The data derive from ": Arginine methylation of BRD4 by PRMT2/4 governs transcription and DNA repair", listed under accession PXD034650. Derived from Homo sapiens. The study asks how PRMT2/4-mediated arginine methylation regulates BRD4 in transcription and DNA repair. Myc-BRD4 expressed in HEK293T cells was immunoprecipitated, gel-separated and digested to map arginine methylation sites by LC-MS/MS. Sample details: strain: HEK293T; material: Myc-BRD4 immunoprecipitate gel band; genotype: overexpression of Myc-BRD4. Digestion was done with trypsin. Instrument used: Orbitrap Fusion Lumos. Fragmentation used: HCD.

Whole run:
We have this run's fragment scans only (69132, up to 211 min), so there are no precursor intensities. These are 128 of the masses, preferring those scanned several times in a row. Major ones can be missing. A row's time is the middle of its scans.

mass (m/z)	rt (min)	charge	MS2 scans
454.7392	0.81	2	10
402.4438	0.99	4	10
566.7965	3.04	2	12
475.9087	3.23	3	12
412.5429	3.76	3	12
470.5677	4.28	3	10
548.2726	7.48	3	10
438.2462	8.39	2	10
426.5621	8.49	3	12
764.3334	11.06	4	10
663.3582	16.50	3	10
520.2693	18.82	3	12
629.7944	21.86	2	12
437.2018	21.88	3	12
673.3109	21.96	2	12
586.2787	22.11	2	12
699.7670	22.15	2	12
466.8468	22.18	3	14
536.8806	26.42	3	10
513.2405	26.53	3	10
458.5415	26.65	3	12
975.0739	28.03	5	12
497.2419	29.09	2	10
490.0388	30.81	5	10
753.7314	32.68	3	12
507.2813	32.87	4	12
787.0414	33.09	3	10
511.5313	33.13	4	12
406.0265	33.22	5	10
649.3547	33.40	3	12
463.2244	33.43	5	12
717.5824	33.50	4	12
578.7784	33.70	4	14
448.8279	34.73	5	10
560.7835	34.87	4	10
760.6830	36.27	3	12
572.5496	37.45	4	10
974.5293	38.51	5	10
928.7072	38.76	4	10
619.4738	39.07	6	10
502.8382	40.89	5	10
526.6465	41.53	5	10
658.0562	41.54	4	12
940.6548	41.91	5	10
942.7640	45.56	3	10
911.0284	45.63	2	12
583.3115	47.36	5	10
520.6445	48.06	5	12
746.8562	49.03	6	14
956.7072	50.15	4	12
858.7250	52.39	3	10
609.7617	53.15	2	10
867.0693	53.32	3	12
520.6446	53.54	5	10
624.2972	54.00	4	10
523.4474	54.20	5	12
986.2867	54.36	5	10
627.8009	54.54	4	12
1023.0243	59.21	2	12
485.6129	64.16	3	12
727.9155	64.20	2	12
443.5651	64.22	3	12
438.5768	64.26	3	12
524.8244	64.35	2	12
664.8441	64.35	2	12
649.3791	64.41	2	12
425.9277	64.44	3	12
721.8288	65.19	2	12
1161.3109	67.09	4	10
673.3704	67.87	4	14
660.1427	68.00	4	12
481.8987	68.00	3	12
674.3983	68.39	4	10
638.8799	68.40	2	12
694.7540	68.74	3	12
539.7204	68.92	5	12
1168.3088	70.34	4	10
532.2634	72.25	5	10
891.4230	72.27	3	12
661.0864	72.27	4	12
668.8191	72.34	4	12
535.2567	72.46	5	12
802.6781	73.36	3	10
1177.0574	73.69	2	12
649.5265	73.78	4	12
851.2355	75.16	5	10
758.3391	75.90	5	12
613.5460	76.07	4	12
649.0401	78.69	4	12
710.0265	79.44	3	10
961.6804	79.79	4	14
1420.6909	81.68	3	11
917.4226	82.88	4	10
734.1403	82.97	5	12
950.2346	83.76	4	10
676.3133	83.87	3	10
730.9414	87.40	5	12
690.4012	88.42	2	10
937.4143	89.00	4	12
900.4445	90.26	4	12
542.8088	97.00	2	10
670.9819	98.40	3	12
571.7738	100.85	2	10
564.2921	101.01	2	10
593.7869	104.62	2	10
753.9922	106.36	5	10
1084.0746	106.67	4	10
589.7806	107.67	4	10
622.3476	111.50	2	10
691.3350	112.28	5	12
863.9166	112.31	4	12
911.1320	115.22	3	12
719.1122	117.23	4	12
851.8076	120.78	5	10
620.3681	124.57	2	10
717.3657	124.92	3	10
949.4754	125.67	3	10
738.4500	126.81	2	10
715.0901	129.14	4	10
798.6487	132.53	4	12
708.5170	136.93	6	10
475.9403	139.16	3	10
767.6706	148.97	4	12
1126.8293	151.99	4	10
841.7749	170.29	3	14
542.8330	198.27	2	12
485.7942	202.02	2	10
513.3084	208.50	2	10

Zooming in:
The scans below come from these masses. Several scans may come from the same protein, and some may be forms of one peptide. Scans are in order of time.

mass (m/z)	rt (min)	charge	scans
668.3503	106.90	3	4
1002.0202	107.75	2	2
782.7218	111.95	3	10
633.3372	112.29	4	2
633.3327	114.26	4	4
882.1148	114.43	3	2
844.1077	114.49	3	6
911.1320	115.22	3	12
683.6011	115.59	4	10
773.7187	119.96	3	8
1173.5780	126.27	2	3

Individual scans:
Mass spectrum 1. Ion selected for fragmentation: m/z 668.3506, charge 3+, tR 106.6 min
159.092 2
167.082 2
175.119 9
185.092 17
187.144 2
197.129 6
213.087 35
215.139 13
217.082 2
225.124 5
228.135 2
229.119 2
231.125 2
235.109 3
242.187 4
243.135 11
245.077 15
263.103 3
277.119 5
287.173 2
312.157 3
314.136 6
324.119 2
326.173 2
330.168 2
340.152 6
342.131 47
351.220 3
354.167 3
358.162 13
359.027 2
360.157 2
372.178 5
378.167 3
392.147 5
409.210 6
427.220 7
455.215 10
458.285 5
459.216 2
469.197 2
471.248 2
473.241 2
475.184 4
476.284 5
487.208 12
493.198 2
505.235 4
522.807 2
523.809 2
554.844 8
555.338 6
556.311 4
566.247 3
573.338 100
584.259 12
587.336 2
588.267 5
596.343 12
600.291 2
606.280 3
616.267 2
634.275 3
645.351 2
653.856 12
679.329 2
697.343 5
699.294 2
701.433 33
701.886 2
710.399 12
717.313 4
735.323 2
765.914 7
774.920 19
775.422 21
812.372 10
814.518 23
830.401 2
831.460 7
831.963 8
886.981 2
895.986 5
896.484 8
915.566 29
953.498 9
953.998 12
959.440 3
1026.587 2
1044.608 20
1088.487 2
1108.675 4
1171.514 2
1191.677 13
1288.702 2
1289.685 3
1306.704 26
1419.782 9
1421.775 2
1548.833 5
Marked peaks: 175.119: y1 +R, 476.284: y4 +STL, 573.338: y5 +P, 287.173: y5++, 701.433: y6 +K, 351.220: y6++, 814.518: y7 +L, 915.566: y8 +T, 458.285: y8++, 1044.608: y9 +E, 522.807: y9++, 1191.677: y10 +F, 596.343: y10++, 1306.704: y11 +D, 653.856: y11++, 1419.782: y12 +I, 710.399: y12++, 1548.833: y13 +E, 774.920: y13++, 831.460: y14++ +I, 895.986: y15++ +E, 953.498: y16++ +D, 213.087: b2 +PD, 342.131: b3 +E, 455.215: b4 +I, 584.259: b5 +E, 697.343: b6 +I, 812.372: b7 +D, 959.440: b8 +F, 1088.487: b9 +E, 556.311: y5-NH3, 587.336: y10-H2O++, 1288.702: y11-H2O, 1289.685: y11-NH3, 701.886: y12-NH3++, 765.914: y13-H2O++, 886.981: y15-H2O++, 324.119: b3-H2O, 566.247: b5-H2O, 679.329: b6-H2O, 1171.514: b10-H2O, 185.092: a2, 314.136: a3, 427.220: a4, 187.144: TL-CO internal, 197.129: TL-H2O internal, 215.139: TL internal, 217.082: DE-CO internal, 225.124: EI-H2O internal, 229.119: ID internal, 235.109: DF-CO internal, 242.187: LK internal, 243.135: EI internal, 245.077: DE internal, 263.103: DF internal, 277.119: FE internal, 340.152: DEI-H2O internal, 354.167: EIE-H2O internal, 358.162: DEI internal, 360.157: FET-H2O internal, 372.178: EIE internal, 378.167: FET internal, 392.147: DFE internal, 471.248: IEID internal, 487.208: DEIE internal, 493.198: DFET internal, 505.235: EIDF internal, 775.422: y13++ 13C, 831.963: y14++ 13C, 896.484: y15++ 13C, 953.998: y16++ 13C
Likeliest peptide: PDEIEIDFETLKPSTLR
Probability: 0.99
Alternative assignments: none in contention

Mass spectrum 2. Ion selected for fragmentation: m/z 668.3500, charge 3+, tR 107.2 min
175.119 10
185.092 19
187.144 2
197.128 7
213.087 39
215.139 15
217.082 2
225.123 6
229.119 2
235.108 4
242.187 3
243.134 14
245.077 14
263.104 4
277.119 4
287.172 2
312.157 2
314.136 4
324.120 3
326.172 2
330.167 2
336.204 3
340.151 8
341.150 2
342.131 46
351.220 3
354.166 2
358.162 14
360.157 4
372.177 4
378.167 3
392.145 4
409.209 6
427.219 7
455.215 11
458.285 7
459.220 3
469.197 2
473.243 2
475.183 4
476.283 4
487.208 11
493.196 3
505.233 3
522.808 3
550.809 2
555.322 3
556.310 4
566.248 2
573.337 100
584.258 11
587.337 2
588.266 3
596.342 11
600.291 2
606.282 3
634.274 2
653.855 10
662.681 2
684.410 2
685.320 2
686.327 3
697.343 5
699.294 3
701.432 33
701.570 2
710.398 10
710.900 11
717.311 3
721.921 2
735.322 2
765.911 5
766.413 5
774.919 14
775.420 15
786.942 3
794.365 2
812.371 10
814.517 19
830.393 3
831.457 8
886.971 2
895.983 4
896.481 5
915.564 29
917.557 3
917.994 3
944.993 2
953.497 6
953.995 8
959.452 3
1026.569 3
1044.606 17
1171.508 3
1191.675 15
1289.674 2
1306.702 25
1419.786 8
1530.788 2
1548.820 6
The same precursor as scan 1. The peaks in common include scan 1's y11++, y12, y12++, y13, y13++, y14++, y15++ and y16++.
Marked peaks: 175.119: y1 +R, 476.283: y4 +STL, 573.337: y5 +P, 287.172: y5++, 701.432: y6 +K, 351.220: y6++, 814.517: y7 +L, 915.564: y8 +T, 458.285: y8++, 1044.606: y9 +E, 522.808: y9++, 1191.675: y10 +F, 596.342: y10++, 1306.702: y11 +D, 653.855: y11++, 1419.786: y12 +I, 710.398: y12++, 1548.820: y13 +E, 774.919: y13++, 831.457: y14++ +I, 895.983: y15++ +E, 953.497: y16++ +D, 213.087: b2 +PD, 342.131: b3 +E, 455.215: b4 +I, 584.258: b5 +E, 697.343: b6 +I, 812.371: b7 +D, 555.322: y5-H2O, 556.310: y5-NH3, 684.410: y6-NH3, 587.337: y10-H2O++, 1289.674: y11-NH3, 765.911: y13-H2O++, 886.971: y15-H2O++, 324.120: b3-H2O, 566.248: b5-H2O, 794.365: b7-H2O, 1171.508: b10-H2O, 185.092: a2, 314.136: a3, 427.219: a4, 662.681: precursor-NH3+++, 187.144: TL-CO internal, 197.128: TL-H2O internal, 215.139: TL internal, 217.082: DE-CO internal, 225.123: EI-H2O internal, 229.119: ID internal, 235.108: DF-CO internal, 242.187: LK internal, 243.134: EI internal, 245.077: DE internal, 263.104: DF internal, 277.119: FE internal, 340.151: DEI-H2O internal, 354.166: EIE-H2O internal, 358.162: DEI internal, 360.157: FET-H2O internal, 372.177: EIE internal, 378.167: FET internal, 392.145: DFE internal, 487.208: DEIE internal, 493.196: DFET internal, 505.233: EIDF internal, 710.900: y12++ 13C, 766.413: y13-H2O++ 13C, 775.420: y13++ 13C, 896.481: y15++ 13C, 953.995: y16++ 13C
Likeliest peptide: PDEIEIDFETLKPSTLR
Probability: 0.99
Alternative assignments: none in contention

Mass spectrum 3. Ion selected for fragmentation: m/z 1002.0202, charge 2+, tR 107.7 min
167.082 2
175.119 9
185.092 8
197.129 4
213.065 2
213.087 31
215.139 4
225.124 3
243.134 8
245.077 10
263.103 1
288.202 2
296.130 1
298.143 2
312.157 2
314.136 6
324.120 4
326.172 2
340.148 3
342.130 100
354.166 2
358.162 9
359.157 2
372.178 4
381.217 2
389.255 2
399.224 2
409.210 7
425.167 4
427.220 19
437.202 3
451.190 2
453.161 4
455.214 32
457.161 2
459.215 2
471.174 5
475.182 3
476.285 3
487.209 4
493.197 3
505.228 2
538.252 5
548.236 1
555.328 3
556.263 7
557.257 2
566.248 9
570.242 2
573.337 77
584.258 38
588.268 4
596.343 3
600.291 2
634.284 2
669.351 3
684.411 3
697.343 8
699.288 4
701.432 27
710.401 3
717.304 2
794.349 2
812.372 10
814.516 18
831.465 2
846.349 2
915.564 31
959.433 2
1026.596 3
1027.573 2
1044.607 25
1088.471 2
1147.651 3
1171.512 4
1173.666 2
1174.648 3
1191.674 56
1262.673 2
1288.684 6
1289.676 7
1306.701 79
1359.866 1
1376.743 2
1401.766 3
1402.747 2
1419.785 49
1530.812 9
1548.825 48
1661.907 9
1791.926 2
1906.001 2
The same neutral mass as scan 2, at another charge. Shared peaks include that scan's y9, y10, y10++, y11, y12, y12++, y13 and y14++.
Marked peaks: 175.119: y1 +R, 288.202: y2 +L, 389.255: y3 +T, 476.285: y4 +S, 573.337: y5 +P, 701.432: y6 +K, 814.516: y7 +L, 915.564: y8 +T, 1044.607: y9 +E, 1191.674: y10 +F, 596.343: y10++, 1306.701: y11 +D, 1419.785: y12 +I, 710.401: y12++, 1548.825: y13 +E, 1661.907: y14 +I, 831.465: y14++, 1906.001: y16 +DE, 213.087: b2 +PD, 342.130: b3 +E, 455.214: b4 +I, 584.258: b5 +E, 697.343: b6 +I, 812.372: b7 +D, 959.433: b8 +F, 1088.471: b9 +E, 555.328: y5-H2O, 684.411: y6-NH3, 1026.596: y9-H2O, 1027.573: y9-NH3, 1173.666: y10-H2O, 1174.648: y10-NH3, 1288.684: y11-H2O, 1289.676: y11-NH3, 1401.766: y12-H2O, 1402.747: y12-NH3, 1530.812: y13-H2O, 324.120: b3-H2O, 437.202: b4-H2O, 566.248: b5-H2O, 794.349: b7-H2O, 1171.512: b10-H2O, 185.092: a2, 314.136: a3, 427.220: a4, 556.263: a5, 669.351: a6, 197.129: TL-H2O internal, 215.139: TL internal, 225.124: EI-H2O internal, 243.134: EI internal, 245.077: DE internal, 263.103: DF internal, 354.166: EIE-H2O internal, 358.162: DEI internal, 372.178: EIE internal, 399.224: PSTL internal, 493.197: DFET internal, 505.228: EIDF internal
Likeliest peptide: PDEIEIDFETLKPSTLR
Probability: 0.99
Alternative assignments: none in contention

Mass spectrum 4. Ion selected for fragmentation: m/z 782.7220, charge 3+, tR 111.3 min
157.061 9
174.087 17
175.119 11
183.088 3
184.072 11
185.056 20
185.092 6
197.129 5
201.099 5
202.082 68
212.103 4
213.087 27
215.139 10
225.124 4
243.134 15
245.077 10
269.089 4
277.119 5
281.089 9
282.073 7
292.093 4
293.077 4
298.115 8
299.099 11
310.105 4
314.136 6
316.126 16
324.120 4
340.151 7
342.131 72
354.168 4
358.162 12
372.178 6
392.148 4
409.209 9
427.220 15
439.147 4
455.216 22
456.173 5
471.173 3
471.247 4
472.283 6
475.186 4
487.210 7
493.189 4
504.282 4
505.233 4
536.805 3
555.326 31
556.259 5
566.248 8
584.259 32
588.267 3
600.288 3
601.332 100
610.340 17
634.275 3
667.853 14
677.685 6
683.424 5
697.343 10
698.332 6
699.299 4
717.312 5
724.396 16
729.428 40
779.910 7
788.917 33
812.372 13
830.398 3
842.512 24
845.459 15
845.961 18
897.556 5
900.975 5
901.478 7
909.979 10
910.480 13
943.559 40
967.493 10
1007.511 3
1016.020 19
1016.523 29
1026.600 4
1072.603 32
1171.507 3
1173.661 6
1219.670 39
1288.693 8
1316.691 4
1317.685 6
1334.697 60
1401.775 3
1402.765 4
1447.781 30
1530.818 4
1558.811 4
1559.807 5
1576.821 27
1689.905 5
Marked peaks: 175.119: y1 +R, 504.282: y4 +S[+27.9949]TL, 601.332: y5 +P, 729.428: y6 +K, 842.512: y7 +L, 943.559: y8 +T, 472.283: y8++, 1072.603: y9 +E, 536.805: y9++, 1219.670: y10 +F, 610.340: y10++, 1334.697: y11 +D, 667.853: y11++, 1447.781: y12 +I, 724.396: y12++, 1576.821: y13 +E, 788.917: y13++, 1689.905: y14 +I, 845.459: y14++, 909.979: y15++ +E, 967.493: y16++ +D, 1016.020: y17++ +P, 677.685: y17+++, 202.082: b2 +NS, 316.126: b3 +N, 1316.691: y11-H2O, 1558.811: y13-H2O, 1559.807: y13-NH3, 779.910: y13-H2O++, 900.975: y15-H2O++, 1007.511: y17-NH3++, 184.072: b2-H2O, 185.056: b2-NH3, 298.115: b3-H2O, 299.099: b3-NH3, 174.087: a2, 185.092: PD-CO internal, 197.129: TL-H2O internal, 212.103: NP internal, 213.087: PD internal, 215.139: TL internal, 225.124: EI-H2O internal, 243.134: EI internal, 245.077: DE internal, 277.119: FE internal, 314.136: PS[+27.9949]T internal, 324.120: PDE-H2O internal, 340.151: DEI-H2O internal, 342.131: PDE internal, 354.168: EIE-H2O internal, 358.162: DEI internal, 372.178: EIE internal, 392.148: DFE internal, 427.220: PS[+27.9949]TL internal, 455.216: PDEI internal, 456.173: NPDE internal, 471.247: IEID internal, 505.233: EIDF internal, 584.259: PDEIE internal, 697.343: PDEIEI internal, 845.961: y14++ 13C, 901.478: y15-H2O++ 13C, 910.480: y15++ 13C, 1016.523: y17++ 13C, 1317.685: y11-H2O 13C
Likeliest peptide: NSNPDEIEIDFETLKPS[+27.9949]TLR
Probability: 0.55
Alternative assignments: NSNPDEIEIDFETLKPST[+27.9949]LR, probability 0.35
The site of the modification is ambiguous.

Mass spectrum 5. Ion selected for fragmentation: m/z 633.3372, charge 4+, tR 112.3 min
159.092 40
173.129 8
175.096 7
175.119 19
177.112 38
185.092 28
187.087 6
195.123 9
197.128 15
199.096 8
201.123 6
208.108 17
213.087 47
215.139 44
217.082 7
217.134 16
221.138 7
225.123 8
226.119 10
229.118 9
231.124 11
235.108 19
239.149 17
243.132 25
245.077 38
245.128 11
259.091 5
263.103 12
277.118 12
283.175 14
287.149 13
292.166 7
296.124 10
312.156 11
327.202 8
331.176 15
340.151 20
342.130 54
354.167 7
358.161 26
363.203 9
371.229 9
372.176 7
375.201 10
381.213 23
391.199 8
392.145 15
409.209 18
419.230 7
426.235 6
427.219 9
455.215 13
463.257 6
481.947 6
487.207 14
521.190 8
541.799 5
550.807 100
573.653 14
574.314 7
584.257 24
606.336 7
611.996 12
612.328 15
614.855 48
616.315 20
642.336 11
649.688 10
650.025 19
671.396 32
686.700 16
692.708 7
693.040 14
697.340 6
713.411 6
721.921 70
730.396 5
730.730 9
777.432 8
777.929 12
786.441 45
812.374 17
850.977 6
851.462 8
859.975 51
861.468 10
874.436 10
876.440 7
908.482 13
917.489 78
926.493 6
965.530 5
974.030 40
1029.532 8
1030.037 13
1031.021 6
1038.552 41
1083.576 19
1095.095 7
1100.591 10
Against scan 1, the neutral mass is about 527.29 Da heavier. The peaks in common include that scan's b2, b3, b4, b5, b6, b7 and y1. Shifted by that mass, divided by the ion's charge: scan 1's y5++ to 550.807 (y9++ here), y6++ to 614.855 (y10++ here), y8++ to 721.921 (y12++ here), y9++ to 786.441 (y13++ here), y10++ to 859.975 (y14++ here).
Marked peaks: 175.119: y1 +R, 550.807: y9++, 614.855: y10++ +K, 671.396: y11++ +L, 721.921: y12++ +T, 786.441: y13++ +E, 859.975: y14++ +F, 573.653: y14+++, 917.489: y15++ +D, 611.996: y15+++, 974.030: y16++ +I, 649.688: y16+++, 1038.552: y17++ +E, 692.708: y17+++, 1095.095: y18++ +I, 730.396: y18+++, 213.087: b2 +PD, 342.130: b3 +E, 455.215: b4 +I, 584.257: b5 +E, 697.340: b6 +I, 812.374: b7 +D, 1083.576: y9-NH3, 541.799: y9-H2O++, 606.336: y10-NH3++, 713.411: y12-NH3++, 777.432: y13-H2O++, 777.929: y13-NH3++, 850.977: y14-H2O++, 851.462: y14-NH3++, 908.482: y15-H2O++, 1030.037: y17-NH3++, 185.092: a2, 427.219: a4, 197.128: TL-H2O internal, 201.123: ID-CO internal, 215.139: TL internal, 217.082: DE-CO internal, 225.123: EI-H2O internal, 229.118: ID internal, 235.108: DF-CO internal, 243.132: EI internal, 245.077: DE internal, 263.103: DF internal, 277.118: FE internal, 340.151: DEI-H2O internal, 354.167: EIE-H2O internal, 358.161: DEI internal, 372.176: EIE internal, 392.145: DFE internal, 487.207: DEIE internal, 612.328: y15+++ 13C, 650.025: y16+++ 13C, 693.040: y17+++ 13C, 730.730: y18+++ 13C
Likeliest peptide: PDEIEIDFETLKPSTLRELER
Probability: 0.90
Alternative assignments: none in contention

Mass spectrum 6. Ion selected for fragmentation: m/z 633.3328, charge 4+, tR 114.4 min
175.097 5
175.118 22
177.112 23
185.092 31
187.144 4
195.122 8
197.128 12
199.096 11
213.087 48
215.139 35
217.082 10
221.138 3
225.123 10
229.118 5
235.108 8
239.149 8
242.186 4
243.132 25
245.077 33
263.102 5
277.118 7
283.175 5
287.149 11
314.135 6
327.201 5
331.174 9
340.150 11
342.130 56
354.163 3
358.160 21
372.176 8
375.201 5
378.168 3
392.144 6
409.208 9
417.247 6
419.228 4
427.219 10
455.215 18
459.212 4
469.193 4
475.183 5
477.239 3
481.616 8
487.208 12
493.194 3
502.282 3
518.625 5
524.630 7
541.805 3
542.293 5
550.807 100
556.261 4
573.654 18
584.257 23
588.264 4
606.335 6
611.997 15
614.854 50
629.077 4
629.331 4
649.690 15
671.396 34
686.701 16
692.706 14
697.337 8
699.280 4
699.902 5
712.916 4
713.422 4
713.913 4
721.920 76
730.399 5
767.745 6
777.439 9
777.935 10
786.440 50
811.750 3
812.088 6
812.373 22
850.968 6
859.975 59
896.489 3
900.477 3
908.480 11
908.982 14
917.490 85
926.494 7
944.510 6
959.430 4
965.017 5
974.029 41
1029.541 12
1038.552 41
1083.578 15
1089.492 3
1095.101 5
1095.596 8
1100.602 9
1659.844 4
The same precursor as scan 5, but 2 min later. Recurring here: scan 5's y15++, y15+++, y16++, y16+++, y17++, y17+++, y18++ and y18+++.
Marked peaks: 175.118: y1 +R, 417.247: y3 +LE, 502.282: y8++, 1100.602: y9 +P, 550.807: y9++, 614.854: y10++ +K, 671.396: y11++ +L, 721.920: y12++ +T, 481.616: y12+++, 786.440: y13++ +E, 524.630: y13+++, 859.975: y14++ +F, 573.654: y14+++, 917.490: y15++ +D, 611.997: y15+++, 974.029: y16++ +I, 649.690: y16+++, 1038.552: y17++ +E, 692.706: y17+++, 1095.101: y18++ +I, 730.399: y18+++, 811.750: y20+++ +DE, 213.087: b2 +PD, 342.130: b3 +E, 455.215: b4 +I, 584.257: b5 +E, 697.337: b6 +I, 812.373: b7 +D, 959.430: b8 +F, 1083.578: y9-NH3, 541.805: y9-H2O++, 542.293: y9-NH3++, 606.335: y10-NH3++, 712.916: y12-H2O++, 777.439: y13-H2O++, 777.935: y13-NH3++, 850.968: y14-H2O++, 908.480: y15-H2O++, 908.982: y15-NH3++, 965.017: y16-H2O++, 1029.541: y17-H2O++, 185.092: a2, 314.135: a3, 427.219: a4, 556.261: a5, 629.077: precursor-NH3++++, 187.144: TL-CO internal, 197.128: TL-H2O internal, 215.139: TL internal, 217.082: DE-CO internal, 225.123: EI-H2O internal, 229.118: ID internal, 235.108: DF-CO internal, 242.186: LK internal, 243.132: EI internal, 245.077: DE internal, 263.102: DF internal, 277.118: FE internal, 340.150: DEI-H2O internal, 354.163: EIE-H2O internal, 358.160: DEI internal, 372.176: EIE internal, 378.168: FET internal, 392.144: DFE internal, 493.194: DFET internal, 629.331: precursor-NH3++++ 13C, 713.422: y12-H2O++ 13C, 812.088: y20+++ 13C, 1095.596: y18++ 13C
Likeliest peptide: PDEIEIDFETLKPSTLRELER
Probability: 0.99
Alternative assignments: none in contention

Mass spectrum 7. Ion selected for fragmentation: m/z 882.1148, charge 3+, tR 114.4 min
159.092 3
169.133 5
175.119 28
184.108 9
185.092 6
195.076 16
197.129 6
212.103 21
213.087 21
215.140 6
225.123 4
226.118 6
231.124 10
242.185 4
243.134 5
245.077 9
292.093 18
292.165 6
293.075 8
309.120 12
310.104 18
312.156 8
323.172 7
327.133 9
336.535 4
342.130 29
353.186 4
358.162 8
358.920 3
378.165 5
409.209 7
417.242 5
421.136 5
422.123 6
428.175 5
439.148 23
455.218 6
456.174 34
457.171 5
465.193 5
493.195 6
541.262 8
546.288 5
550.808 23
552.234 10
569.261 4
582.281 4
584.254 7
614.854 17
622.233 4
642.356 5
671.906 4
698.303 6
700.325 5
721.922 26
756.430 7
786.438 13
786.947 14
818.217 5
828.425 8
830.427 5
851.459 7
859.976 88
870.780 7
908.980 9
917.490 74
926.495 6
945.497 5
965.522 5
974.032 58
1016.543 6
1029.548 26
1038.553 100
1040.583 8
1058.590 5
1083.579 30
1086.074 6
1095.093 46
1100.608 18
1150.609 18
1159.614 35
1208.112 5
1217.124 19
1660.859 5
Compared with scan 5, the neutral mass is about 114.00 Da heavier. The peaks in common include that scan's y10++, y12++, y13++, y14++, y15++, y16++, y17++ and y18++.
Marked peaks: 175.119: y1 +R, 417.242: y3 +LE, 546.288: y4 +E, 1100.608: y9, 550.808: y9++, 614.854: y10++ +K, 721.922: y12++ +TL, 786.438: y13++ +E, 859.976: y14++ +F, 917.490: y15++ +D, 974.032: y16++ +I, 1038.553: y17++ +E, 1095.093: y18++ +I, 1159.614: y19++ +E, 1217.124: y20++ +D, 212.103: b2 +NP, 327.133: b3 +D, 456.174: b4 +E, 569.261: b5 +I, 698.303: b6 +E, 1083.579: y9-NH3, 851.459: y14-NH3++, 908.980: y15-NH3++, 965.522: y16-NH3++, 1029.548: y17-H2O++, 1150.609: y19-H2O++, 1208.112: y20-H2O++, 195.076: b2-NH3, 309.120: b3-H2O, 310.104: b3-NH3, 439.148: b4-NH3, 552.234: b5-NH3, 184.108: a2, 428.175: a4, 541.262: a5, 185.092: PS internal, 197.129: TL-H2O internal, 213.087: PD internal, 215.140: TL internal, 225.123: EI-H2O internal, 242.185: LK internal, 243.134: EI internal, 245.077: DE internal, 342.130: PDE internal, 358.162: DEI internal, 378.165: FET internal, 493.195: DFET internal, 584.254: PDEIE internal
Likeliest peptide: NPDEIEIDFETLKPSTLRELER
Probability: 0.90
Alternative assignments: none in contention

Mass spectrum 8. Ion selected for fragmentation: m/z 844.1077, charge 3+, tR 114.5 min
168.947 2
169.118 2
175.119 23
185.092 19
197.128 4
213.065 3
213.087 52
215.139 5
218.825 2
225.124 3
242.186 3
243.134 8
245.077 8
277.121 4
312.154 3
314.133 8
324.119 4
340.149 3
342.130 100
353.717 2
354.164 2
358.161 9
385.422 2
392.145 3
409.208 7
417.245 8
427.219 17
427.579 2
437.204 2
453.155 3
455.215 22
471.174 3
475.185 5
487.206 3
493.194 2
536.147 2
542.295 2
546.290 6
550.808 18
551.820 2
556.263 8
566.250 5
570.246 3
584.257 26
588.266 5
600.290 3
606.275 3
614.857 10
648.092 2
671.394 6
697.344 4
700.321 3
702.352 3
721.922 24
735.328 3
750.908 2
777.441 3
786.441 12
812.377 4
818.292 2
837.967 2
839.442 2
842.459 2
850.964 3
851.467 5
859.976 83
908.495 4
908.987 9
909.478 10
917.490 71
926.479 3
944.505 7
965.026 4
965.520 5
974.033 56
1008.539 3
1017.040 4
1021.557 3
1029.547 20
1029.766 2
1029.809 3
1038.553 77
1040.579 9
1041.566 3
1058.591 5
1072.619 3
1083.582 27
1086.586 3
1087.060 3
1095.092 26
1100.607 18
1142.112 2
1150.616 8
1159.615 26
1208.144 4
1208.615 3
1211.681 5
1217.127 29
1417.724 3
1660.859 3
Same neutral mass as scan 6, in a different charge state and at about the same time. Recurring here: scan 6's y11++, y12++, y13++, y14++, y15++, y16++, y17++ and y18++.
Marked peaks: 175.119: y1 +R, 417.245: y3 +LE, 546.290: y4 +E, 1100.607: y9, 550.808: y9++, 614.857: y10++ +K, 671.394: y11++ +L, 721.922: y12++ +T, 786.441: y13++ +E, 859.976: y14++ +F, 917.490: y15++ +D, 974.033: y16++ +I, 1038.553: y17++ +E, 1095.092: y18++ +I, 1159.615: y19++ +E, 1217.127: y20++ +D, 213.087: b2 +PD, 342.130: b3 +E, 455.215: b4 +I, 584.257: b5 +E, 697.344: b6 +I, 812.377: b7 +D, 1083.582: y9-NH3, 542.295: y9-NH3++, 1211.681: y10-NH3, 777.441: y13-H2O++, 850.964: y14-H2O++, 851.467: y14-NH3++, 908.495: y15-H2O++, 908.987: y15-NH3++, 965.026: y16-H2O++, 965.520: y16-NH3++, 1029.547: y17-H2O++, 1086.586: y18-NH3++, 1150.616: y19-H2O++, 1208.615: y20-NH3++, 324.119: b3-H2O, 437.204: b4-H2O, 566.250: b5-H2O, 185.092: a2, 314.133: a3, 427.219: a4, 556.263: a5, 197.128: TL-H2O internal, 215.139: TL internal, 225.124: EI-H2O internal, 242.186: LK internal, 243.134: EI internal, 245.077: DE internal, 277.121: FE internal, 340.149: DEI-H2O internal, 358.161: DEI internal, 392.145: DFE internal, 487.206: DEIE internal, 493.194: DFET internal
Likeliest peptide: PDEIEIDFETLKPSTLRELER
Probability: 0.99
Alternative assignments: none in contention

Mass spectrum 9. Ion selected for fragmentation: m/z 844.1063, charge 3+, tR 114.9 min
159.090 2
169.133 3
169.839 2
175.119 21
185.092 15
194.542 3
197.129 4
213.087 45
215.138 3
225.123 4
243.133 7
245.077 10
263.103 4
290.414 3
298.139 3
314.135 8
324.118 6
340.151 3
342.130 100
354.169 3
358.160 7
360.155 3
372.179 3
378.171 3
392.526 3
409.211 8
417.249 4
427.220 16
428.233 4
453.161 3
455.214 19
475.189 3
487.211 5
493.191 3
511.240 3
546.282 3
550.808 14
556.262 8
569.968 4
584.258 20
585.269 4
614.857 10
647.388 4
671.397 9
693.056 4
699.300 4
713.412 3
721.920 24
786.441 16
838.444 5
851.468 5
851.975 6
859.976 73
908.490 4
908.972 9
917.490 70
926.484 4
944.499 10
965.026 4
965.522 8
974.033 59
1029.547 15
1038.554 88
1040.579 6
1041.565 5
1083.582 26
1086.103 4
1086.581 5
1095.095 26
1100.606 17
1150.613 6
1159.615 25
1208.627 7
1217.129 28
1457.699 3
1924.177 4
The same precursor as scan 8 and at about the same time. The peaks in common include that scan's y13++, y14++, y15++, y16++, y17++, y18++, y19++ and y20++.
Marked peaks: 175.119: y1 +R, 417.249: y3 +LE, 1100.606: y9, 550.808: y9++, 614.857: y10++ +K, 671.397: y11++ +L, 721.920: y12++ +T, 786.441: y13++ +E, 859.976: y14++ +F, 917.490: y15++ +D, 974.033: y16++ +I, 1038.554: y17++ +E, 1095.095: y18++ +I, 1159.615: y19++ +E, 1217.129: y20++ +D, 213.087: b2 +PD, 342.130: b3 +E, 455.214: b4 +I, 584.258: b5 +E, 1083.582: y9-NH3, 713.412: y12-NH3++, 851.468: y14-NH3++, 908.490: y15-H2O++, 908.972: y15-NH3++, 965.026: y16-H2O++, 965.522: y16-NH3++, 1029.547: y17-H2O++, 1086.581: y18-NH3++, 1150.613: y19-H2O++, 1208.627: y20-NH3++, 324.118: b3-H2O, 185.092: a2, 314.135: a3, 427.220: a4, 556.262: a5, 197.129: TL-H2O internal, 215.138: TL internal, 225.123: EI-H2O internal, 243.133: EI internal, 245.077: DE internal, 263.103: DF internal, 340.151: DEI-H2O internal, 354.169: EIE-H2O internal, 358.160: DEI internal, 372.179: EIE internal, 493.191: DFET internal, 851.975: y14-NH3++ 13C
Likeliest peptide: PDEIEIDFETLKPSTLRELER
Probability: 0.99
Alternative assignments: none in contention

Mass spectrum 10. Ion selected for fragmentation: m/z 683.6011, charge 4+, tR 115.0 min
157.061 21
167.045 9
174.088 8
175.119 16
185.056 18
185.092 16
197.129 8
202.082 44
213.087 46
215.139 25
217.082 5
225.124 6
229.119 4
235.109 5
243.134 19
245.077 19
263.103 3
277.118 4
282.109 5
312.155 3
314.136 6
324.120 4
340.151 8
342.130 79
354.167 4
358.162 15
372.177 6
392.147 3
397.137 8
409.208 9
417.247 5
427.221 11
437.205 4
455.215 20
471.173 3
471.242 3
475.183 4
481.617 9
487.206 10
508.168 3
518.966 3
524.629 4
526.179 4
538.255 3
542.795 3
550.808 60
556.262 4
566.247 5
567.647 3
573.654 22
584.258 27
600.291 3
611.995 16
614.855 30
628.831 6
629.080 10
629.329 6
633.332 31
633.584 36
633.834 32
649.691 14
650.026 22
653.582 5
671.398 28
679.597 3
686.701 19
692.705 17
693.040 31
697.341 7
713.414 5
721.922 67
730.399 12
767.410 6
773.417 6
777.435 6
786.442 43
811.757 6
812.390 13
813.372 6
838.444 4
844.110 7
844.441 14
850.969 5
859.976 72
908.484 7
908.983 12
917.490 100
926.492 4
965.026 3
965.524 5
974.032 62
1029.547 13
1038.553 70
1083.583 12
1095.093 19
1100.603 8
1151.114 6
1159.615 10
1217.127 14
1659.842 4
Compared with scan 7, the neutral mass is about 87.05 Da heavier. The peaks in common include that scan's y13++, y14++, y15++, y16++, y17++, y18++, y19++ and y20++.
Marked peaks: 175.119: y1 +R, 417.247: y3 +LE, 1100.603: y9, 550.808: y9++, 614.855: y10++ +K, 671.398: y11++ +L, 721.922: y12++ +T, 481.617: y12+++, 786.442: y13++ +E, 524.629: y13+++, 859.976: y14++ +F, 573.654: y14+++, 917.490: y15++ +D, 611.995: y15+++, 974.032: y16++ +I, 649.691: y16+++, 1038.553: y17++ +E, 692.705: y17+++, 1095.093: y18++ +I, 730.399: y18+++, 1159.615: y19++ +E, 773.417: y19+++, 1217.127: y20++ +D, 811.757: y20+++, 844.110: y21+++ +P, 633.332: y21++++, 202.082: b2 +SN, 1083.583: y9-NH3, 713.414: y12-NH3++, 777.435: y13-H2O++, 850.969: y14-H2O++, 908.484: y15-H2O++, 908.983: y15-NH3++, 965.026: y16-H2O++, 965.524: y16-NH3++, 1029.547: y17-H2O++, 1151.114: y19-NH3++, 185.056: b2-NH3, 282.109: b3-NH3, 397.137: b4-NH3, 526.179: b5-NH3, 174.088: a2, 185.092: PS internal, 197.129: TL-H2O internal, 213.087: PD internal, 215.139: TL internal, 217.082: DE-CO internal, 225.124: EI-H2O internal, 229.119: ID internal, 235.109: DF-CO internal, 243.134: EI internal, 245.077: DE internal, 263.103: DF internal, 277.118: FE internal, 324.120: PDE-H2O internal, 340.151: DEI-H2O internal, 342.130: PDE internal, 354.167: EIE-H2O internal, 358.162: DEI internal, 372.177: EIE internal, 392.147: DFE internal, 455.215: PDEI internal, 471.242: IEID internal, 487.206: DEIE internal, 584.258: PDEIE internal, 697.341: PDEIEI internal, 633.584: y21++++ 13C, 633.834: y21++++ 13C2, 650.026: y16+++ 13C, 693.040: y17+++ 13C, 844.441: y21+++ 13C
Likeliest peptide: SNPDEIEIDFETLKPSTLRELER
Probability: 0.99
Alternative assignments: none in contention

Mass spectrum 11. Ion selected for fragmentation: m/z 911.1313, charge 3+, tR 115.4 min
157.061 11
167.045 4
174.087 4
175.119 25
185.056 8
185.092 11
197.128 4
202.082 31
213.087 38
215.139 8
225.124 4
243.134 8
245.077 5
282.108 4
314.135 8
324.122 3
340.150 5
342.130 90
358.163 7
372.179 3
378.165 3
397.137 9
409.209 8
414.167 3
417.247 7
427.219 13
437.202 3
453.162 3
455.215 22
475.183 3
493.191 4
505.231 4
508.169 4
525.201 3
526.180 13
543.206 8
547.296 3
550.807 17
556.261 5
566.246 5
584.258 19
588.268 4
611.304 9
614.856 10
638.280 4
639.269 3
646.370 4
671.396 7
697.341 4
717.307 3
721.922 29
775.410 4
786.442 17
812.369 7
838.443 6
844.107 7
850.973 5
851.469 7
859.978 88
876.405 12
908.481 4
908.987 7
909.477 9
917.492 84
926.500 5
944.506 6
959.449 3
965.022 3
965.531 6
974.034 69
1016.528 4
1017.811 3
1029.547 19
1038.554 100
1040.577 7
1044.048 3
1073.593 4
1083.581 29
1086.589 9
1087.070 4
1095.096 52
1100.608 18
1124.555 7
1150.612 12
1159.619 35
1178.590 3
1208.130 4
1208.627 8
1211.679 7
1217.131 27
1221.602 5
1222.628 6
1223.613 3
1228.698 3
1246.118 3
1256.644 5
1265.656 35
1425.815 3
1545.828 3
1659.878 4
Same neutral mass as scan 10, in a different charge state and at about the same time. Recurring here: that scan's y14++, y15++, y16++, y17++, y18++, y19++, y20++ and y21+++.
Marked peaks: 175.119: y1 +R, 417.247: y3 +LE, 1100.608: y9, 550.807: y9++, 1228.698: y10 +K, 614.856: y10++, 671.396: y11++ +L, 721.922: y12++ +T, 786.442: y13++ +E, 859.978: y14++ +F, 917.492: y15++ +D, 974.034: y16++ +I, 1038.554: y17++ +E, 1095.096: y18++ +I, 1159.619: y19++ +E, 1217.131: y20++ +D, 1265.656: y21++ +P, 844.107: y21+++, 202.082: b2 +SN, 414.167: b4 +PD, 543.206: b5 +E, 1083.581: y9-NH3, 1211.679: y10-NH3, 1425.815: y12-NH3, 850.973: y14-H2O++, 851.469: y14-NH3++, 908.481: y15-H2O++, 965.022: y16-H2O++, 1029.547: y17-H2O++, 1086.589: y18-NH3++, 1150.612: y19-H2O++, 1208.130: y20-H2O++, 1208.627: y20-NH3++, 1256.644: y21-H2O++, 185.056: b2-NH3, 282.108: b3-NH3, 397.137: b4-NH3, 525.201: b5-H2O, 526.180: b5-NH3, 638.280: b6-H2O, 639.269: b6-NH3, 174.087: a2, 185.092: PS internal, 197.128: TL-H2O internal, 213.087: PD internal, 215.139: TL internal, 225.124: EI-H2O internal, 243.134: EI internal, 245.077: DE internal, 324.122: PDE-H2O internal, 340.150: DEI-H2O internal, 342.130: PDE internal, 358.163: DEI internal, 372.179: EIE internal, 378.165: FET internal, 455.215: PDEI internal, 493.191: DFET internal, 505.231: EIDF internal, 584.258: PDEIE internal, 697.341: PDEIEI internal, 908.987: y15-H2O++ 13C, 965.531: y16-H2O++ 13C
Likeliest peptide: SNPDEIEIDFETLKPSTLRELER
Probability: 0.99
Alternative assignments: none in contention

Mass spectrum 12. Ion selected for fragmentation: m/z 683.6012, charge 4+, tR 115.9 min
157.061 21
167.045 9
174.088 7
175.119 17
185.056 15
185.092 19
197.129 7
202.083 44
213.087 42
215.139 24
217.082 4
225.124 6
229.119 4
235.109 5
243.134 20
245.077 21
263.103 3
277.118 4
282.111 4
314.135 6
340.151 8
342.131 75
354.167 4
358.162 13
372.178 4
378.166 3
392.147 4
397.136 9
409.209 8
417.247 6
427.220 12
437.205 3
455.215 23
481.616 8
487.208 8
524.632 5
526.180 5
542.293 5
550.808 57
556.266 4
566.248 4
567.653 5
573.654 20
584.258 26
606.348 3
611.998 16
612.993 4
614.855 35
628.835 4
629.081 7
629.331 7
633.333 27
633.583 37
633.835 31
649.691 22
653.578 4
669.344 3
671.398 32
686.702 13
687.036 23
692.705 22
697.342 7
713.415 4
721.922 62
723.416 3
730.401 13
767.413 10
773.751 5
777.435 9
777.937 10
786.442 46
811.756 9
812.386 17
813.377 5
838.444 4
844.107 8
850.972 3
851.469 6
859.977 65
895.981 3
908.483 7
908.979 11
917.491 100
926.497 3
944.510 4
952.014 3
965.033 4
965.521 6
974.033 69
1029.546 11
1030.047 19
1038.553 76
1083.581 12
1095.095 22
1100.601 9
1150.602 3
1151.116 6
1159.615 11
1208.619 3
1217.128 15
The same precursor as scan 10. Recurring here: that scan's y17+++, y18++, y18+++, y19++, y20++, y20+++, y21+++ and y21++++.
Marked peaks: 175.119: y1 +R, 417.247: y3 +LE, 1100.601: y9, 550.808: y9++, 614.855: y10++ +K, 671.398: y11++ +L, 721.922: y12++ +T, 481.616: y12+++, 786.442: y13++ +E, 524.632: y13+++, 859.977: y14++ +F, 573.654: y14+++, 917.491: y15++ +D, 611.998: y15+++, 974.033: y16++ +I, 649.691: y16+++, 1038.553: y17++ +E, 692.705: y17+++, 1095.095: y18++ +I, 730.401: y18+++, 1159.615: y19++ +E, 1217.128: y20++ +D, 811.756: y20+++, 844.107: y21+++ +P, 633.333: y21++++, 202.083: b2 +SN, 1083.581: y9-NH3, 542.293: y9-NH3++, 606.348: y10-NH3++, 713.415: y12-NH3++, 777.435: y13-H2O++, 850.972: y14-H2O++, 851.469: y14-NH3++, 908.483: y15-H2O++, 908.979: y15-NH3++, 965.033: y16-H2O++, 965.521: y16-NH3++, 1029.546: y17-H2O++, 1030.047: y17-NH3++, 1150.602: y19-H2O++, 1208.619: y20-NH3++, 185.056: b2-NH3, 282.111: b3-NH3, 397.136: b4-NH3, 526.180: b5-NH3, 174.088: a2, 185.092: PS internal, 197.129: TL-H2O internal, 213.087: PD internal, 215.139: TL internal, 217.082: DE-CO internal, 225.124: EI-H2O internal, 229.119: ID internal, 235.109: DF-CO internal, 243.134: EI internal, 245.077: DE internal, 263.103: DF internal, 277.118: FE internal, 340.151: DEI-H2O internal, 342.131: PDE internal, 354.167: EIE-H2O internal, 358.162: DEI internal, 372.178: EIE internal, 378.166: FET internal, 392.147: DFE internal, 455.215: PDEI internal, 487.208: DEIE internal, 584.258: PDEIE internal, 697.342: PDEIEI internal, 633.583: y21++++ 13C, 633.835: y21++++ 13C2, 777.937: y13-H2O++ 13C
Likeliest peptide: SNPDEIEIDFETLKPSTLRELER
Probability: 0.99
Alternative assignments: none in contention

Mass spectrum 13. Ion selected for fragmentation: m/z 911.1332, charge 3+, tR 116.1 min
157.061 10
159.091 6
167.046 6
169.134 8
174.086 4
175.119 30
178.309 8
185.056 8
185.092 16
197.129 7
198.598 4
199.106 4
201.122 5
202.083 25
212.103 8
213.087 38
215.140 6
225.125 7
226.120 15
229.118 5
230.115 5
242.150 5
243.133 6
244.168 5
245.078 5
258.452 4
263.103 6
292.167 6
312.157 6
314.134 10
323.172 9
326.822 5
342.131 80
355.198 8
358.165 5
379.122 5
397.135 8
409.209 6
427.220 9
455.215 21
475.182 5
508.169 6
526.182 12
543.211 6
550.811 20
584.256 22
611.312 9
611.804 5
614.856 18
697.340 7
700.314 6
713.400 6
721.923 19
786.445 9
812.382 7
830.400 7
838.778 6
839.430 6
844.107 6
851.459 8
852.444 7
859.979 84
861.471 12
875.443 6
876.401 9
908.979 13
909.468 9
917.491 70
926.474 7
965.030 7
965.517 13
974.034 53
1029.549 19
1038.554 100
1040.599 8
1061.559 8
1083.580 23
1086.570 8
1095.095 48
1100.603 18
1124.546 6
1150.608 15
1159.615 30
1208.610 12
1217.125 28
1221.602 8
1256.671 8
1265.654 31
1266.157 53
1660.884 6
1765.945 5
The same neutral mass as scan 12, at another charge and at about the same time. Recurring here: scan 12's y14++, y15++, y16++, y17++, y18++, y19++, y20++ and y21+++.
Marked peaks: 175.119: y1 +R, 1100.603: y9, 550.811: y9++, 614.856: y10++ +K, 721.923: y12++ +TL, 786.445: y13++ +E, 859.979: y14++ +F, 917.491: y15++ +D, 974.034: y16++ +I, 1038.554: y17++ +E, 1095.095: y18++ +I, 1159.615: y19++ +E, 1217.125: y20++ +D, 1265.654: y21++ +P, 844.107: y21+++, 202.083: b2 +SN, 543.211: b5 +PDE, 1083.580: y9-NH3, 713.400: y12-NH3++, 851.459: y14-NH3++, 908.979: y15-NH3++, 965.030: y16-H2O++, 965.517: y16-NH3++, 1029.549: y17-H2O++, 1150.608: y19-H2O++, 1208.610: y20-NH3++, 185.056: b2-NH3, 397.135: b4-NH3, 526.182: b5-NH3, 174.086: a2, 185.092: PS internal, 197.129: TL-H2O internal, 201.122: ID-CO internal, 212.103: NP internal, 213.087: PD internal, 215.140: TL internal, 225.125: EI-H2O internal, 229.118: ID internal, 243.133: EI internal, 245.078: DE internal, 263.103: DF internal, 342.131: PDE internal, 455.215: PDEI internal, 584.256: PDEIE internal, 697.340: PDEIEI internal, 1266.157: y21++ 13C
Likeliest peptide: SNPDEIEIDFETLKPSTLRELER
Probability: 0.99
Alternative assignments: none in contention

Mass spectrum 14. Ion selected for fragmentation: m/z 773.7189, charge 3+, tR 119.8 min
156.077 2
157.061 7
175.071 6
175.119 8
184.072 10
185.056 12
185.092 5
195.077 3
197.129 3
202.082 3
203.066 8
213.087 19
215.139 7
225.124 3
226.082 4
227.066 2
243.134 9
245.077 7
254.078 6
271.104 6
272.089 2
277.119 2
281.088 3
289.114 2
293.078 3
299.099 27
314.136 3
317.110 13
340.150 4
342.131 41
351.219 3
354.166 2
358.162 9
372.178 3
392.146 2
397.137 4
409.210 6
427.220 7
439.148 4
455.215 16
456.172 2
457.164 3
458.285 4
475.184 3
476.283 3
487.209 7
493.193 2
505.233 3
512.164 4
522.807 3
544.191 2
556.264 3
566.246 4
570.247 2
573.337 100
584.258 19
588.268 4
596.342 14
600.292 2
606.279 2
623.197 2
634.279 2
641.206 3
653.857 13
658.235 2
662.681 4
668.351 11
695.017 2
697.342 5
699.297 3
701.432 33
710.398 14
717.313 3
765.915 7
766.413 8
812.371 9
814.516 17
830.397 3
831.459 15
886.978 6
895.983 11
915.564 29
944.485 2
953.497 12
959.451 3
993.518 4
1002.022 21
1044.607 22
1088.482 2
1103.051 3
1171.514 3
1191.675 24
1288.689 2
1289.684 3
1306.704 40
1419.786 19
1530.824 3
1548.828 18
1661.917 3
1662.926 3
Against scan 1, the neutral mass is about 316.10 Da heavier. Shared peaks include scan 1's y11, y11++, y12, y12++, y13, y14++, y15++ and y16++. Moved by the same mass: that scan's b3 to 658.235 (b6 here).
Marked peaks: 175.119: y1 +R, 476.283: y4 +STL, 573.337: y5 +P, 701.432: y6 +K, 351.219: y6++, 814.516: y7 +L, 915.564: y8 +T, 458.285: y8++, 1044.607: y9 +E, 522.807: y9++, 1191.675: y10 +F, 596.342: y10++, 1306.704: y11 +D, 653.857: y11++, 1419.786: y12 +I, 710.398: y12++, 1548.828: y13 +E, 1661.917: y14 +I, 831.459: y14++, 895.983: y15++ +E, 953.497: y16++ +D, 1002.022: y17++ +P, 668.351: y17+++, 1103.051: y19++ +SN[+0.9840], 202.082: b2 +NS, 317.110: b3 +N[+0.9840], 658.235: b6 +PDE, 1288.689: y11-H2O, 1289.684: y11-NH3, 1530.824: y13-H2O, 765.915: y13-H2O++, 886.978: y15-H2O++, 944.485: y16-H2O++, 993.518: y17-NH3++, 184.072: b2-H2O, 185.056: b2-NH3, 299.099: b3-H2O, 397.137: b4-NH3, 512.164: b5-NH3, 641.206: b6-NH3, 289.114: a3, 175.071: SN[+0.9840]-CO internal, 185.092: PS internal, 197.129: TL-H2O internal, 203.066: SN[+0.9840] internal, 213.087: N[+0.9840]P internal, 215.139: TL internal, 225.124: EI-H2O internal, 227.066: DE-H2O internal, 243.134: EI internal, 245.077: DE internal, 277.119: FE internal, 340.150: DEI-H2O internal, 342.131: PDE internal, 354.166: EIE-H2O internal, 358.162: DEI internal, 372.178: EIE internal, 392.146: DFE internal, 455.215: PDEI internal, 493.193: DFET internal, 505.233: EIDF internal, 584.258: PDEIE internal, 697.342: PDEIEI internal, 766.413: y13-H2O++ 13C, 1662.926: y14 13C
Likeliest peptide: NSN[+0.9840]PDEIEIDFETLKPSTLR
Probability: 0.90
Alternative assignments: N[+0.9840]SNPDEIEIDFETLKPSTLR, probability 0.05
The site of the modification is ambiguous.

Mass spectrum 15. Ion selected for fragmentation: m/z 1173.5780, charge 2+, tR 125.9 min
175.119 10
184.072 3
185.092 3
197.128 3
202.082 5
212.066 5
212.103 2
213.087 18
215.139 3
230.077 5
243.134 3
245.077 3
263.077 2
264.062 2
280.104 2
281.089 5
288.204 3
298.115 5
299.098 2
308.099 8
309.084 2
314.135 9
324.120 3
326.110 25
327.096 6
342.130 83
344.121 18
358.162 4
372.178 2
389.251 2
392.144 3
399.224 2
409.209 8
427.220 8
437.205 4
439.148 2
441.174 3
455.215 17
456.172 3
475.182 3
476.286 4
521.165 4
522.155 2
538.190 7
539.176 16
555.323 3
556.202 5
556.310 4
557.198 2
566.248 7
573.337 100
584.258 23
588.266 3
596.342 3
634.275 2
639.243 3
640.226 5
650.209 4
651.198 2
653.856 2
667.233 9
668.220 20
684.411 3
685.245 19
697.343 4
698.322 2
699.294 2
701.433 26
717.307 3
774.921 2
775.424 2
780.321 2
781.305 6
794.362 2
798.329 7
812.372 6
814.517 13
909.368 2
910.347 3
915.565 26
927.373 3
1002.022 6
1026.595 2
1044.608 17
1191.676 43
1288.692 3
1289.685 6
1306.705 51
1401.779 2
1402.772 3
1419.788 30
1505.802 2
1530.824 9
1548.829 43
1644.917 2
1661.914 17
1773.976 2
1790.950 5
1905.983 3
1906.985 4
Compared with scan 14, this peptide measures about 27.01 Da heavier. Recurring here: that scan's y10, y10++, y11, y11++, y12, y13, y14 and y17++. Moved by the same mass: scan 14's b3 to 344.121, b6 to 685.245.
Marked peaks: 175.119: y1 +R, 288.204: y2 +L, 389.251: y3 +T, 476.286: y4 +S, 573.337: y5 +P, 701.433: y6 +K, 814.517: y7 +L, 915.565: y8 +T, 1044.608: y9 +E, 1191.676: y10 +F, 596.342: y10++, 1306.705: y11 +D, 653.856: y11++, 1419.788: y12 +I, 1548.829: y13 +E, 774.921: y13++, 1661.914: y14 +I, 1790.950: y15 +E, 1905.983: y16 +D, 1002.022: y17++ +P, 230.077: b2 +NS[+27.9949], 344.121: b3 +N, 441.174: b4 +P, 556.202: b5 +D, 685.245: b6 +E, 798.329: b7 +I, 927.373: b8 +E, 555.323: y5-H2O, 556.310: y5-NH3, 684.411: y6-NH3, 1026.595: y9-H2O, 1288.692: y11-H2O, 1289.685: y11-NH3, 1401.779: y12-H2O, 1402.772: y12-NH3, 1530.824: y13-H2O, 212.066: b2-H2O, 326.110: b3-H2O, 327.096: b3-NH3, 538.190: b5-H2O, 539.176: b5-NH3, 667.233: b6-H2O, 668.220: b6-NH3, 780.321: b7-H2O, 781.305: b7-NH3, 909.368: b8-H2O, 910.347: b8-NH3, 202.082: a2, 185.092: PS internal, 197.128: TL-H2O internal, 212.103: NP internal, 213.087: PD internal, 215.139: TL internal, 243.134: EI internal, 245.077: DE internal, 324.120: PDE-H2O internal, 342.130: PDE internal, 358.162: DEI internal, 372.178: EIE internal, 392.144: DFE internal, 399.224: PSTL internal, 455.215: PDEI internal, 456.172: NPDE internal, 584.258: PDEIE internal, 697.343: PDEIEI internal, 775.424: y13++ 13C, 1906.985: y16 13C
Likeliest peptide: NS[+27.9949]NPDEIEIDFETLKPSTLR
Probability: 0.75
Alternative assignments: [+27.9949]-NSNPDEIEIDFETLKPSTLR, probability 0.10; anything else, probability 0.15
The site of the modification is ambiguous.

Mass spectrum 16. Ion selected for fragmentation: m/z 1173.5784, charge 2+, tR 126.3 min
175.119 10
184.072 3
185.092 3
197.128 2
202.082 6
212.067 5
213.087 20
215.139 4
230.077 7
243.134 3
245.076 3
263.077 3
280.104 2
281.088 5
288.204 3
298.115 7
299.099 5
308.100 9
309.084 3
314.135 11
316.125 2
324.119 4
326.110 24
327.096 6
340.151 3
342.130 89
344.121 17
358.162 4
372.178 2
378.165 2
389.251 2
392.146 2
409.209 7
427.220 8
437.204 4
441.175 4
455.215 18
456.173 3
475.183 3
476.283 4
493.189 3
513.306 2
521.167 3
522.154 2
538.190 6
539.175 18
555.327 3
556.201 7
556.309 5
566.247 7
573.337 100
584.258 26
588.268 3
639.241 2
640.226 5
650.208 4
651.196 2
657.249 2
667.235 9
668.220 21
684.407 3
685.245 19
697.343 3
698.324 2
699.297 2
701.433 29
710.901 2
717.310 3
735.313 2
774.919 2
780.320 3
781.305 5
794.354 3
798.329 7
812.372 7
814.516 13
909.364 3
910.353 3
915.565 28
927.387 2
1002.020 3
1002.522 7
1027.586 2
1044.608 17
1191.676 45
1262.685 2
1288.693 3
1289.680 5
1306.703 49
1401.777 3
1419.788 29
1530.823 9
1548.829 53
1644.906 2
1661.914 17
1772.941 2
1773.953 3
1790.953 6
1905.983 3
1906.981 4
Compared with scan 14, the neutral mass is about 27.01 Da heavier. Shared peaks include that scan's y8, y9, y10, y11, y12, y13, y14 and y17++. Shifted by that mass: that scan's b3 to 344.121, b6 to 685.245.
Marked peaks: 175.119: y1 +R, 288.204: y2 +L, 389.251: y3 +T, 476.283: y4 +S, 573.337: y5 +P, 701.433: y6 +K, 814.516: y7 +L, 915.565: y8 +T, 1044.608: y9 +E, 1191.676: y10 +F, 1306.703: y11 +D, 1419.788: y12 +I, 1548.829: y13 +E, 774.919: y13++, 1661.914: y14 +I, 1790.953: y15 +E, 1905.983: y16 +D, 1002.020: y17++ +P, 230.077: b2 +NS[+27.9949], 344.121: b3 +N, 441.175: b4 +P, 556.201: b5 +D, 685.245: b6 +E, 798.329: b7 +I, 555.327: y5-H2O, 556.309: y5-NH3, 684.407: y6-NH3, 1027.586: y9-NH3, 1288.693: y11-H2O, 1289.680: y11-NH3, 1401.777: y12-H2O, 1530.823: y13-H2O, 1772.941: y15-H2O, 212.067: b2-H2O, 326.110: b3-H2O, 327.096: b3-NH3, 538.190: b5-H2O, 539.175: b5-NH3, 667.235: b6-H2O, 668.220: b6-NH3, 780.320: b7-H2O, 781.305: b7-NH3, 909.364: b8-H2O, 910.353: b8-NH3, 202.082: a2, 316.125: a3, 657.249: a6, 185.092: PS internal, 197.128: TL-H2O internal, 213.087: PD internal, 215.139: TL internal, 243.134: EI internal, 245.076: DE internal, 324.119: PDE-H2O internal, 340.151: DEI-H2O internal, 342.130: PDE internal, 358.162: DEI internal, 372.178: EIE internal, 378.165: FET internal, 392.146: DFE internal, 455.215: PDEI internal, 456.173: NPDE internal, 584.258: PDEIE internal, 697.343: PDEIEI internal, 1002.522: y17++ 13C, 1773.953: y15-H2O 13C, 1906.981: y16 13C
Likeliest peptide: NS[+27.9949]NPDEIEIDFETLKPSTLR
Probability: 0.70
Alternative assignments: [+27.9949]-NSNPDEIEIDFETLKPSTLR, probability 0.15; anything else, probability 0.15
The site of the modification is ambiguous.

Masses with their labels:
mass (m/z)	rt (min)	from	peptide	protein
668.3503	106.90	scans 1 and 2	PDEIEIDFETLKPSTLR	BRD4
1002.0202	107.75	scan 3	PDEIEIDFETLKPSTLR	BRD4
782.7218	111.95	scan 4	NSNPDEIEIDFETLKPS[+27.9949]TLR (site uncertain)	BRD4
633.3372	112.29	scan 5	PDEIEIDFETLKPSTLRELER	BRD4
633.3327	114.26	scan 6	PDEIEIDFETLKPSTLRELER	BRD4
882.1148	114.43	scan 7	NPDEIEIDFETLKPSTLRELER	BRD4
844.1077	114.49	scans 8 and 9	PDEIEIDFETLKPSTLRELER	BRD4
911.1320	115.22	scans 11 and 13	SNPDEIEIDFETLKPSTLRELER	BRD4
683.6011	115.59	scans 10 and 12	SNPDEIEIDFETLKPSTLRELER	BRD4
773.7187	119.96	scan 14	NSN[+0.9840]PDEIEIDFETLKPSTLR (site uncertain)	BRD4
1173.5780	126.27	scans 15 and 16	NS[+27.9949]NPDEIEIDFETLKPSTLR (site uncertain)	BRD4

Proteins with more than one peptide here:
- Scans 1, 2, 3, 4, 5, 6, 7, 8, 9, 10, 11, 12, 13, 14, 15 and 16: 5 peptides of Bromodomain-containing protein 4 (BRD4, O60885). These scans cover residues 646-669 of its 1362 residues.